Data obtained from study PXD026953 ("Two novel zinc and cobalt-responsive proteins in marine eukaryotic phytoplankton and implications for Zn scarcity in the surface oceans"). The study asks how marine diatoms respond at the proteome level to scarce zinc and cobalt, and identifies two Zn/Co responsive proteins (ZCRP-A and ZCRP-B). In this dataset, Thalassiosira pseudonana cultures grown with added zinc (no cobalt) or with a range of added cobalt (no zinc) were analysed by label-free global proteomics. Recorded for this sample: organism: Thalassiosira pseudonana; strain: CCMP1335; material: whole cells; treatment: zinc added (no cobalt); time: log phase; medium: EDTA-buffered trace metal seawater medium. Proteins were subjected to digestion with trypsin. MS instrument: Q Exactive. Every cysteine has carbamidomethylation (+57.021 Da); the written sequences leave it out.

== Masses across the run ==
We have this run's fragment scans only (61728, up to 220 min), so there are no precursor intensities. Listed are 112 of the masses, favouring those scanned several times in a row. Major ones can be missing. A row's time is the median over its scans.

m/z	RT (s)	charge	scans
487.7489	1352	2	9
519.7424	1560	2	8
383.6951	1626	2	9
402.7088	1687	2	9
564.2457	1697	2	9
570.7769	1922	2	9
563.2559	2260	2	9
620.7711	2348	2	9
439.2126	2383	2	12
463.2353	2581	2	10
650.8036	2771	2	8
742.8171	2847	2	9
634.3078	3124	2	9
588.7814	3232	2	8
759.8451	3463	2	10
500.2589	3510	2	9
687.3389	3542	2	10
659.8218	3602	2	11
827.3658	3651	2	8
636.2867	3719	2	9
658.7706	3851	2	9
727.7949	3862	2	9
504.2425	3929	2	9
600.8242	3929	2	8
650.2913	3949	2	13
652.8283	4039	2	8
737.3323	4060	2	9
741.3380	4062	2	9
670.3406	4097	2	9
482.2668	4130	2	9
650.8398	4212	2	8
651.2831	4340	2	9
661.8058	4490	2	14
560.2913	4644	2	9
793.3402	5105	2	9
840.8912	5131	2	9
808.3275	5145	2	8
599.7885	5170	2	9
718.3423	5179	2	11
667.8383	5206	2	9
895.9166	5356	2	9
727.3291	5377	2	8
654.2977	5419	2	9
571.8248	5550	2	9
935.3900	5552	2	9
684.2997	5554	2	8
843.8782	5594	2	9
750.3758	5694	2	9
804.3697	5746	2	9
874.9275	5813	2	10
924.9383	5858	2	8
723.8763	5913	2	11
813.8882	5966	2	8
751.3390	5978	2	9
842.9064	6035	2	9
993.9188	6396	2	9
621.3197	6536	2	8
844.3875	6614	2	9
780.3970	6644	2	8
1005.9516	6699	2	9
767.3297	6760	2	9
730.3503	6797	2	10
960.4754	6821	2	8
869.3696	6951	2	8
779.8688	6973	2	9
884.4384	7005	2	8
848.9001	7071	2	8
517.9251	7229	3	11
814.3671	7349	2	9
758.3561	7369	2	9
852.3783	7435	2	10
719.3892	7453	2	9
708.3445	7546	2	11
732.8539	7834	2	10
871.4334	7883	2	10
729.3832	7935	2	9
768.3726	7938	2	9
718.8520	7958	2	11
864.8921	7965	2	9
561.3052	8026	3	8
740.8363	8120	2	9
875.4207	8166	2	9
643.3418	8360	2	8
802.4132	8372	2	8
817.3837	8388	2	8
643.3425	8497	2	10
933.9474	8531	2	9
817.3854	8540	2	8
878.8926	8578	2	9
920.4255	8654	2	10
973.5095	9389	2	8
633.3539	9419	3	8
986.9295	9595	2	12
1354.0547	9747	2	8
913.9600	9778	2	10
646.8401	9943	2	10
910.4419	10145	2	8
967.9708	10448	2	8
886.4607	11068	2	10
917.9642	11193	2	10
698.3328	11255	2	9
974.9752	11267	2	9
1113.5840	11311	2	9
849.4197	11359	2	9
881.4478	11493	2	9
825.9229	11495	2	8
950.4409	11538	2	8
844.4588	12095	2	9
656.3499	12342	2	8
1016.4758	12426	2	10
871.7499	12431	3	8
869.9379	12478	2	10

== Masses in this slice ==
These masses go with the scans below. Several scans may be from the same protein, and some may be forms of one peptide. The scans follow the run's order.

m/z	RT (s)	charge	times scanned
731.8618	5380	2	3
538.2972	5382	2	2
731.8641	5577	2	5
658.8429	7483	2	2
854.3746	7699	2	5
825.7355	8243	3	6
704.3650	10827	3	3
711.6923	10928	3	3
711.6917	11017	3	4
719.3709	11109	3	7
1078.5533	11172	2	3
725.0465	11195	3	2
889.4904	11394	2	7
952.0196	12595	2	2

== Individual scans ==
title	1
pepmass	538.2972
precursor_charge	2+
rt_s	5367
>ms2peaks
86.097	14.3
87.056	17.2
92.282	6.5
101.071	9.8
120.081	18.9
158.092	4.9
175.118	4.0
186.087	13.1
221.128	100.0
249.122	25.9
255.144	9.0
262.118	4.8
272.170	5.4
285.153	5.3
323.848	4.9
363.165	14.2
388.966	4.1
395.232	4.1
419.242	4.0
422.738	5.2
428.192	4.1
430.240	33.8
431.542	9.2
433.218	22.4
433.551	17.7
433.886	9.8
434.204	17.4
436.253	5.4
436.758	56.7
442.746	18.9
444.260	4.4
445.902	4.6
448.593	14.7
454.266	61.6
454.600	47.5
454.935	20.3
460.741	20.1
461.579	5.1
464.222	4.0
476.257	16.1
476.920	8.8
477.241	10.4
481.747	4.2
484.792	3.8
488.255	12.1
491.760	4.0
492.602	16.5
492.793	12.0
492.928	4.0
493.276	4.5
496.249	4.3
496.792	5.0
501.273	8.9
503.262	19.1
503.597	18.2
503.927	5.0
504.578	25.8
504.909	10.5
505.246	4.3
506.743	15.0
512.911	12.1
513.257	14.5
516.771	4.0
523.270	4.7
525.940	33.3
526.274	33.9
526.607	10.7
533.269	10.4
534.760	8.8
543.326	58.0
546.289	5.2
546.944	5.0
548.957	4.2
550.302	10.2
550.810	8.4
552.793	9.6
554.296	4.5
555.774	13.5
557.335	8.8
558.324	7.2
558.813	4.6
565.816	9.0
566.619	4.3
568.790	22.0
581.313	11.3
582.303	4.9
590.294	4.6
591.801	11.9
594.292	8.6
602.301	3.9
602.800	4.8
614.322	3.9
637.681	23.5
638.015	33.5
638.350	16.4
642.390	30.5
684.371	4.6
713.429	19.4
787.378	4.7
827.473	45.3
Call: TFNAVIGTPR
Chance of being right: 99%
Lower-ranked matches: none found
From: Uncharacterized protein (THAPSDRAFT_7881, B8C7S8, Thalassiosira pseudonana)
Peak labels:
86.097  immonium L/I
87.056  immonium N
120.081  immonium F
158.092  y1-17
175.118  y1
221.128  a2
249.122  b2
255.144  y2-17
272.170  y2
285.153  int(NAV)
363.165  b3
430.240  y4
434.204  b4
533.269  b5
543.326  y5
642.390  y6
713.429  y7
827.473  y8

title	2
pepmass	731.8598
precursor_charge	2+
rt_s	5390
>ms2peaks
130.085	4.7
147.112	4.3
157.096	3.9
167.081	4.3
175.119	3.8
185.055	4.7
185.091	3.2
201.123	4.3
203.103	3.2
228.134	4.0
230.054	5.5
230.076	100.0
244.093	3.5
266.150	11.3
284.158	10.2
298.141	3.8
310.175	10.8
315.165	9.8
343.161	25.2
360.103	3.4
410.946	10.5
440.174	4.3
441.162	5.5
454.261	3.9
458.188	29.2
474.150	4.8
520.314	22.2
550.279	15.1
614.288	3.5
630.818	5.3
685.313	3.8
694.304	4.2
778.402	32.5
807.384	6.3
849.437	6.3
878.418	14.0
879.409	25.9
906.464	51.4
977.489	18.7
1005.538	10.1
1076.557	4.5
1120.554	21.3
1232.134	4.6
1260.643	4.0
Call: DNIDVGAGGGSPLYK
Chance of being right: 99%
Lower-ranked matches: none found
From: Uncharacterized protein (THAPSDRAFT_7881, B8C7S8, Thalassiosira pseudonana)
Peak labels:
130.085  y1-17
147.112  y1
157.096  int(VG)
167.081  int(SP-18)
185.091  int(SP)
228.134  int(NI)
230.076  b2
310.175  y2
315.165  a3
343.161  b3
440.174  b4-18
441.162  b4-17
458.188  b4
520.314  y4
614.288  b6
685.313  b7
778.402  y8
849.437  y9
906.464  y10
1005.538  y11
1120.554  y12

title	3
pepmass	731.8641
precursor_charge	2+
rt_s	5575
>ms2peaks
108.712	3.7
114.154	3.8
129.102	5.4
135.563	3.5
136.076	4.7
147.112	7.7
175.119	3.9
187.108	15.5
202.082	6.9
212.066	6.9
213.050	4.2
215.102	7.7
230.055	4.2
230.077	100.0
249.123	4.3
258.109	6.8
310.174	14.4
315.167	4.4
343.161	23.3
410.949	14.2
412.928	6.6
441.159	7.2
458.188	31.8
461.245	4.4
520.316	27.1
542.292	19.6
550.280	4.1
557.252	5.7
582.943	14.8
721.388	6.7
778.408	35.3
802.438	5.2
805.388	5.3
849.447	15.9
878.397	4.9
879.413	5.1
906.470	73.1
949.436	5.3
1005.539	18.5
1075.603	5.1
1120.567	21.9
Same precursor as scan 2, but 3 min later. Recurring here: that scan's y1, y2, y4, y8, y9, y10, y11 and y12.
Call: DNIDVGAGGGSPLYK
Chance of being right: 99%
Lower-ranked matches: none found
From: Uncharacterized protein (THAPSDRAFT_7881, B8C7S8, Thalassiosira pseudonana)
Peak labels:
129.102  y1-18
136.076  immonium Y
147.112  y1
187.108  int(DV-28)
202.082  a2
212.066  b2-18
213.050  b2-17
215.102  int(DV)
230.077  b2
310.174  y2
315.167  a3
343.161  b3
441.159  b4-17
458.188  b4
520.316  y4
557.252  b5
721.388  y7
778.408  y8
849.447  y9
906.470  y10
1005.539  y11
1120.567  y12

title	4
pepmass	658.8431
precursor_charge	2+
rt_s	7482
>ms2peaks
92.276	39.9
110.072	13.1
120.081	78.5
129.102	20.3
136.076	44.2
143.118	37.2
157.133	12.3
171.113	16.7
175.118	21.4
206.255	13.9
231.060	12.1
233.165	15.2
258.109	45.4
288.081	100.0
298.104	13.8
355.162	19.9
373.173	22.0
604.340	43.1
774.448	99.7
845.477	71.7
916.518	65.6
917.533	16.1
Call: DDGLAAGIASVATR
Chance of being right: 99%
Lower-ranked matches: none found
From: Uncharacterized protein (THAPSDRAFT_7881, B8C7S8, Thalassiosira pseudonana)
Peak labels:
143.118  int(GL-28)
171.113  int(GL)
175.118  y1
231.060  b2
288.081  b3
604.340  y6
774.448  y8
845.477  y9
916.518  y10

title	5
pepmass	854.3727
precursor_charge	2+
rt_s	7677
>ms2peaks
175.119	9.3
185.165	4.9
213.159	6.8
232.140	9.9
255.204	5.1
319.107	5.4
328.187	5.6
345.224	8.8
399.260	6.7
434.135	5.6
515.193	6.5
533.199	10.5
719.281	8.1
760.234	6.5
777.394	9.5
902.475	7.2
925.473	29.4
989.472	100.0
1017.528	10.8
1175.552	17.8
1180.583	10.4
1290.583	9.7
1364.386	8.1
Call: VGGGM[Oxidation]DWPDDGLM[Oxidation]IGR
Chance of being right: 90%
Lower-ranked matches: none found
From: a variant or close relative of Uncharacterized protein (THAPSDRAFT_7881, B8C7S8, Thalassiosira pseudonana)
Peak labels:
175.119  y1
232.140  y2
319.107  int(GGGM[Oxidation])
345.224  y3
515.193  b6-18
533.199  b6
719.281  b7
777.394  y7
925.473  y9-64
989.472  y9
1175.552  y10
1290.583  y11

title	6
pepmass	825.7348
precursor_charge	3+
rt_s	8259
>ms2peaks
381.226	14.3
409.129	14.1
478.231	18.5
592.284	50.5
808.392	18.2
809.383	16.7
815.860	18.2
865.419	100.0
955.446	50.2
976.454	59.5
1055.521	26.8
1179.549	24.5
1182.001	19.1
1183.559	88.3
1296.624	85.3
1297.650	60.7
Call: TEGRPLDADVELWQGPDNTPHK
Chance of being right: 90%
Lower-ranked matches: none found
From: Uncharacterized protein (THAPSDRAFT_7881, B8C7S8, Thalassiosira pseudonana)
Peak labels:
381.226  y3
478.231  b9^2
592.284  b11^2
808.392  y7
809.383  y14-18^2
865.419  y8
955.446  b9
976.454  y9-17
1179.549  y10
1183.559  b11
1296.624  b12

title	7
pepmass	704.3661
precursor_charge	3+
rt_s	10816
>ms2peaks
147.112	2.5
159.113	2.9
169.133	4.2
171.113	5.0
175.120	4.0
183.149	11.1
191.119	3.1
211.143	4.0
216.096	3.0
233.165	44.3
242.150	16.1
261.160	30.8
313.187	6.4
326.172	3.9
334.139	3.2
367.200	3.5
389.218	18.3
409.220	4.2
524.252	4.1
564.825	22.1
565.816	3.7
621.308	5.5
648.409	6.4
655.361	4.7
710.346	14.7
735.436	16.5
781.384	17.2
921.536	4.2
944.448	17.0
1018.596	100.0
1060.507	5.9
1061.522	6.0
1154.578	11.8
Call: VVNTAPVEFPLYASVDAYR
Chance of being right: 90%
Lower-ranked matches: none found
From: Uncharacterized protein (THAPSDRAFT_7881, B8C7S8, Thalassiosira pseudonana)
Peak labels:
175.120  y1
313.187  b3
409.220  y3
524.252  y4
710.346  y6
781.384  y7
944.448  y8
1154.578  y10

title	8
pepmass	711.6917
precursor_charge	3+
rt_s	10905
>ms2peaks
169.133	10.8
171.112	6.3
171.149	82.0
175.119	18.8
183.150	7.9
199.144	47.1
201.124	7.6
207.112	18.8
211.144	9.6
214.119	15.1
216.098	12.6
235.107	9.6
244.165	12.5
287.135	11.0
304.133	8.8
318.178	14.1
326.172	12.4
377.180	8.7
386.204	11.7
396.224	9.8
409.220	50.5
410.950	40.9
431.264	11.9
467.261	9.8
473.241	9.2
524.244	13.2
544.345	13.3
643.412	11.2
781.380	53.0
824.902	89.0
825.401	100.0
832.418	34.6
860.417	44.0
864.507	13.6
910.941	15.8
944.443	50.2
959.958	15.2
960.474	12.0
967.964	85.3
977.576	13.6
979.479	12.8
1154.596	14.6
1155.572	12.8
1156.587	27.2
Against scan 7, the neutral mass is about 21.98 Da heavier. Recurring here: scan 7's y1, y3, y4, y7, y8 and y10.
Call: VVNTAPVEFPLYASVDAYR + a sodium ion in place of a proton (+21.982 Da) (site open)
Chance of being right: 90%
Lower-ranked matches: none found
From: Uncharacterized protein (THAPSDRAFT_7881, B8C7S8, Thalassiosira pseudonana)
Peak labels:
171.149  a2
175.119  y1
183.150  int(PL-28)
199.144  b2
207.112  int(YA-28)
211.144  int(PL)
214.119  int(VN)
216.098  int(NT)
235.107  int(YA)
287.135  int(NTA)
386.204  int(VNTA)
396.224  b4-18
409.220  y3
467.261  b5-18
524.244  y4
781.380  y7
824.902  y14^2
825.401  y14^2+i
832.418  b8
860.417  y15^2
910.941  y16^2
944.443  y8
967.964  y17^2
979.479  b9
1154.596  y10

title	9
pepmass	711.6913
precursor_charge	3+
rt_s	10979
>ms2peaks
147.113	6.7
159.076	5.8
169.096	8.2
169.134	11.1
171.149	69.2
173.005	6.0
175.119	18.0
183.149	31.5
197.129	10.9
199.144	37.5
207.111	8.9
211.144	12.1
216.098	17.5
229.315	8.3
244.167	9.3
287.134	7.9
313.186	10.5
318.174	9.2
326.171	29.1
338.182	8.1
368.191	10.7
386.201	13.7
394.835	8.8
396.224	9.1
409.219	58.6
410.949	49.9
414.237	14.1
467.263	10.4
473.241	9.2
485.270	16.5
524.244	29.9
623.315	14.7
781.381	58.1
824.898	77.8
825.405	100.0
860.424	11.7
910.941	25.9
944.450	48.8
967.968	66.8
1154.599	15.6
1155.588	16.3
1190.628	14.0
Same precursor as scan 8. Recurring here: scan 8's y4, y7, y8, y10, y14^2, y15^2, y16^2 and y17^2.
Call: VVNTAPVEFPLYASVDAYR + a sodium ion in place of a proton (+21.982 Da) (site open)
Chance of being right: 90%
Lower-ranked matches: none found
From: Uncharacterized protein (THAPSDRAFT_7881, B8C7S8, Thalassiosira pseudonana)
Peak labels:
159.076  int(AS)
169.096  int(AP)
169.134  int(PV-28)
171.149  a2
175.119  y1
183.149  int(PL-28)
197.129  int(PV)
199.144  b2
211.144  int(PL)
216.098  int(NT)
287.134  int(NTA)
313.186  b3
338.182  y2
386.201  int(VNTA)
396.224  b4-18
409.219  y3
414.237  b4
467.263  b5-18
485.270  b5
524.244  y4
623.315  y5
781.381  y7
824.898  y14^2
825.405  y14^2+i
860.424  y15^2
910.941  y16^2
944.450  y8
967.968  y17^2
1154.599  y10

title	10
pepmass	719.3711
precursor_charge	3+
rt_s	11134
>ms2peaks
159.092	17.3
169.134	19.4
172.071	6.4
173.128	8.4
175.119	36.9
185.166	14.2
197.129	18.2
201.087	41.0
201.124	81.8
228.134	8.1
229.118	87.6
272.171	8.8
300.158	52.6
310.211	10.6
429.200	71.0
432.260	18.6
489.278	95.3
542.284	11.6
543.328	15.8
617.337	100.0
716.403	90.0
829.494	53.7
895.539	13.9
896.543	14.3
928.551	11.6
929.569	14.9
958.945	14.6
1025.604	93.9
Call: DLAEIWDNSSPVIVQGGSLR
Chance of being right: 99%
Lower-ranked matches: none found
From: Uncharacterized protein (THAPSDRAFT_7881, B8C7S8, Thalassiosira pseudonana)
Peak labels:
159.092  immonium W
169.134  int(PV-28)
175.119  y1
197.129  int(PV)
201.087  int(AE)
201.124  a2
228.134  int(VQ)
229.118  b2
300.158  b3
310.211  int(PVI)
429.200  b4
432.260  y4
489.278  y5
542.284  b5
617.337  y6
716.403  y7
829.494  y8
928.551  y9
1025.604  y10

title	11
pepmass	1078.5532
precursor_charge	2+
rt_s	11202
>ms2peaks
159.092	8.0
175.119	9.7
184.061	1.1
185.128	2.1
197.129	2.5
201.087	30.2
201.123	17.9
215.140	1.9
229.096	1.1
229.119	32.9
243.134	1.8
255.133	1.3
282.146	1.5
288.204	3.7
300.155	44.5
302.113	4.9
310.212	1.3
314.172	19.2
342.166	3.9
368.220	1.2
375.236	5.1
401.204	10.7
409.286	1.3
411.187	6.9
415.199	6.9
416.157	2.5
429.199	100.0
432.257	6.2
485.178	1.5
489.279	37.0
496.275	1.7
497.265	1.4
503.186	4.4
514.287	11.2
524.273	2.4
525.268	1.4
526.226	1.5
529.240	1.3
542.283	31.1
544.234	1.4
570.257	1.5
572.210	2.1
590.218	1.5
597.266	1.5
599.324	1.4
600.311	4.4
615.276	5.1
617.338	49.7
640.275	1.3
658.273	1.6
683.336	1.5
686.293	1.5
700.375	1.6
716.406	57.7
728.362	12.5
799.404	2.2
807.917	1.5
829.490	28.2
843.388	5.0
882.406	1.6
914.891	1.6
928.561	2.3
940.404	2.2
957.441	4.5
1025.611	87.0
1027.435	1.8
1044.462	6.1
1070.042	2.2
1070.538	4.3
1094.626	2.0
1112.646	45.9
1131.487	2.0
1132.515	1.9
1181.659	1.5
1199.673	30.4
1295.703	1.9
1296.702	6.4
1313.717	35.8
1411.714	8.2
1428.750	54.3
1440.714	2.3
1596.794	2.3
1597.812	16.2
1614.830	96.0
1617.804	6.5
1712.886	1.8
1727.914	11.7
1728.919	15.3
The same neutral mass as scan 10, in a different charge state. Recurring here: scan 10's y1, y4, y5, y6, y7, y8, y9 and y10.
Call: DLAEIWDNSSPVIVQGGSLR
Chance of being right: 99%
Lower-ranked matches: none found
From: Uncharacterized protein (THAPSDRAFT_7881, B8C7S8, Thalassiosira pseudonana)
Peak labels:
159.092  immonium W
175.119  y1
185.128  int(LA)
197.129  int(PV)
201.087  int(AE)
201.123  a2
215.140  int(EI-28)
229.119  b2
243.134  int(EI)
282.146  b3-18
288.204  y2
300.155  b3
302.113  int(WD)
310.212  int(PVI)
314.172  int(LAE)
375.236  y3
401.204  a4
411.187  b4-18
415.199  int(IWD)
416.157  int(WDN)
429.199  b4
432.257  y4
489.279  y5
503.186  int(WDNS)
514.287  a5
524.273  b5-18
529.240  int(IWDN)
542.283  b5
599.324  y6-18
600.311  y6-17
617.338  y6
716.406  y7
728.362  b6
799.404  y15-17^2
807.917  y15^2
829.490  y8
843.388  b7
928.561  y9
940.404  b8-17
957.441  b8
1025.611  y10
1027.435  b9-17
1044.462  b9
1070.042  prec-17^2
1070.538  prec-17^2+i
1094.626  y11-18
1112.646  y11
1131.487  b10
1181.659  y12-18
1199.673  y12
1295.703  y13-18
1296.702  y13-17
1313.717  y13
1411.714  y14-17
1428.750  y14
1440.714  b13
1597.812  y15-17
1614.830  y15
1727.914  y16
1728.919  y16+i

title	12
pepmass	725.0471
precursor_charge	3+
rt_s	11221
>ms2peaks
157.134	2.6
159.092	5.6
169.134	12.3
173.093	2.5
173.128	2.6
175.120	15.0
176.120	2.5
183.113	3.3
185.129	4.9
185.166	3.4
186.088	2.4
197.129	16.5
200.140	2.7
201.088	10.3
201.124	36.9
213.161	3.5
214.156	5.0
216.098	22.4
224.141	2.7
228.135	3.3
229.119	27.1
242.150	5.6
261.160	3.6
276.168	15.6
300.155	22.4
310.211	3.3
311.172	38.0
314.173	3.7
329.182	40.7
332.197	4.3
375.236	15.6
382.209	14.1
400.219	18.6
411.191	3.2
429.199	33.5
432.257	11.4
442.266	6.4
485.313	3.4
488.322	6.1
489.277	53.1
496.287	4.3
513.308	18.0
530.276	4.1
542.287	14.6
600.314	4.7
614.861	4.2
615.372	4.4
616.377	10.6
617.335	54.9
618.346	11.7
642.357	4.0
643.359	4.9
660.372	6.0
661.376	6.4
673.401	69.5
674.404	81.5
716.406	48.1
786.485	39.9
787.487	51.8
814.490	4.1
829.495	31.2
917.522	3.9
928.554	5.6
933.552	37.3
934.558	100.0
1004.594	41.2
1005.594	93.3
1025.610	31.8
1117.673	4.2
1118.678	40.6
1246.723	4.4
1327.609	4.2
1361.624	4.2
Call: SLDEIWMNSAPVIVQGGSLR isolated at M+1
Chance of being right: 95%
Lower-ranked matches: none found
From: a variant or close relative of Uncharacterized protein (THAPSDRAFT_7881, B8C7S8, Thalassiosira pseudonana)
Peak labels:
159.092  immonium W
173.128  a2
175.120  y1
183.113  b2-18
201.124  b2
310.211  int(PVI)
375.236  y3
432.257  y4
489.277  y5
513.308  y10^2
600.314  y6-17
617.335  y6
716.406  y7
829.495  y8
928.554  y9
1025.610  y10

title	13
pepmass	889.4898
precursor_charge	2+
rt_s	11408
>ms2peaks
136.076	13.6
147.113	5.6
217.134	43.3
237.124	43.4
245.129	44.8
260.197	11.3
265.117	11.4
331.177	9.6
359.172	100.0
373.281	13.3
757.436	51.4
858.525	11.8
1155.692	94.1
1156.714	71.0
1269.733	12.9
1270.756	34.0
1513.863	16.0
Call: TYPFNPTVDSVAIILK
Chance of being right: 90%
Lower-ranked matches: none found
From: Uncharacterized protein (THAPSDRAFT_7881, B8C7S8, Thalassiosira pseudonana)
Peak labels:
136.076  immonium Y
147.113  y1
217.134  int(PF-28)
237.124  a2
245.129  int(PF)
260.197  y2
265.117  b2
359.172  int(PFN)
373.281  y3
757.436  y14^2
858.525  y8
1155.692  y11
1269.733  y12
1513.863  y14

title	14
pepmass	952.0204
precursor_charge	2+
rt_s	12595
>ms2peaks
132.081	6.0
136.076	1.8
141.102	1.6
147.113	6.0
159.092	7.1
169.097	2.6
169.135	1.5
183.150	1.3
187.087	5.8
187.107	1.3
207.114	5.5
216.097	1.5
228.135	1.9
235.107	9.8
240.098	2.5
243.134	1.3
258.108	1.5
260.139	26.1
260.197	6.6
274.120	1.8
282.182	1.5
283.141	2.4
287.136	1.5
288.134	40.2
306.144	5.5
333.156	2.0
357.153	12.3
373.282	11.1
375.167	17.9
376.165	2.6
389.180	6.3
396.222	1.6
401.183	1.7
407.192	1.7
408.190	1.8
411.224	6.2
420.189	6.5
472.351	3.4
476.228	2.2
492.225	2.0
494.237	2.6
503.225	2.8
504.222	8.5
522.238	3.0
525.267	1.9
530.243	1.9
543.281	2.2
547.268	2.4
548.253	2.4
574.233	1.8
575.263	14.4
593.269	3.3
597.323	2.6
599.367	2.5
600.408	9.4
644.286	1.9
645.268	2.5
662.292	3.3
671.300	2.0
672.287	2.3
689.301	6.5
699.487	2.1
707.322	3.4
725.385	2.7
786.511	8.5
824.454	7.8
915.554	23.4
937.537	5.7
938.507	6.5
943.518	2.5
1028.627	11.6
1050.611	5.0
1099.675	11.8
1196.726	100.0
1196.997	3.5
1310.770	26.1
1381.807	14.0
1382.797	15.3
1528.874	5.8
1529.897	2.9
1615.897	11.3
Call: TWSFANPAIESVQVLLK
Chance of being right: 99%
Lower-ranked matches: none found
From: Uncharacterized protein (THAPSDRAFT_7881, B8C7S8, Thalassiosira pseudonana)
Peak labels:
141.102  int(PA-28)
147.113  y1
159.092  immonium W
169.097  int(PA)
187.107  int(SV)
207.114  int(SF-28)
228.135  int(VQ)
235.107  int(SF)
243.134  int(IE)
260.139  a2
260.197  y2
274.120  int(WS)
282.182  int(PAI)
283.141  int(ANP)
288.134  b2
306.144  int(SFA)
333.156  int(FAN)
357.153  b3-18
373.282  y3
375.167  b3
396.222  int(NPAI)
411.224  int(PAIE)
420.189  int(SFAN)
472.351  y4
492.225  int(WSFA)
494.237  a4
504.222  b4-18
522.238  b4
575.263  b5-18
593.269  b5
597.323  int(PAIESV)
600.408  y5
689.301  b6-18
707.322  b6
786.511  y7
915.554  y8
943.518  prec-17^2
1028.627  y9
1099.675  y10
1196.726  y11
1310.770  y12
1381.807  y13
1528.874  y14
1615.897  y15

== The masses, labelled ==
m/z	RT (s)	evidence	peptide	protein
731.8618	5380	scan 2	DNIDVGAGGGSPLYK	Uncharacterized protein (B8C7S8)
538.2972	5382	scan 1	TFNAVIGTPR	Uncharacterized protein (B8C7S8)
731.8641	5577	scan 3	DNIDVGAGGGSPLYK	Uncharacterized protein (B8C7S8)
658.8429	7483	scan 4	DDGLAAGIASVATR	Uncharacterized protein (B8C7S8)
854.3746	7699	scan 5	VGGGM[Oxidation]DWPDDGLM[Oxidation]IGR	a variant or close relative of Uncharacterized protein (B8C7S8)
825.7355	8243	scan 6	TEGRPLDADVELWQGPDNTPHK	Uncharacterized protein (B8C7S8)
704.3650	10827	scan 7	VVNTAPVEFPLYASVDAYR	Uncharacterized protein (B8C7S8)
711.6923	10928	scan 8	VVNTAPVEFPLYASVDAYR, carrying a sodium ion in place of a proton (+21.982 Da) at an undetermined site	Uncharacterized protein (B8C7S8)
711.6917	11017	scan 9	VVNTAPVEFPLYASVDAYR and a sodium ion in place of a proton (+21.982 Da), position not fixed by the fragments	Uncharacterized protein (B8C7S8)
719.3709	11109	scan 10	DLAEIWDNSSPVIVQGGSLR	Uncharacterized protein (B8C7S8)
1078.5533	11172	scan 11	DLAEIWDNSSPVIVQGGSLR	Uncharacterized protein (B8C7S8)
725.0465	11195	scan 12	SLDEIWMNSAPVIVQGGSLR isolated at M+1	a variant or close relative of Uncharacterized protein (B8C7S8)
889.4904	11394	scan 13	TYPFNPTVDSVAIILK	Uncharacterized protein (B8C7S8)
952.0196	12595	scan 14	TWSFANPAIESVQVLLK	Uncharacterized protein (B8C7S8)

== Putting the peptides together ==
- Scans 1, 2, 3, 4, 5, 6, 7, 8, 9, 10, 11, 12, 13 and 14: 10 peptides of Uncharacterized protein (THAPSDRAFT_7881, B8C7S8, Thalassiosira pseudonana) or of its close relatives.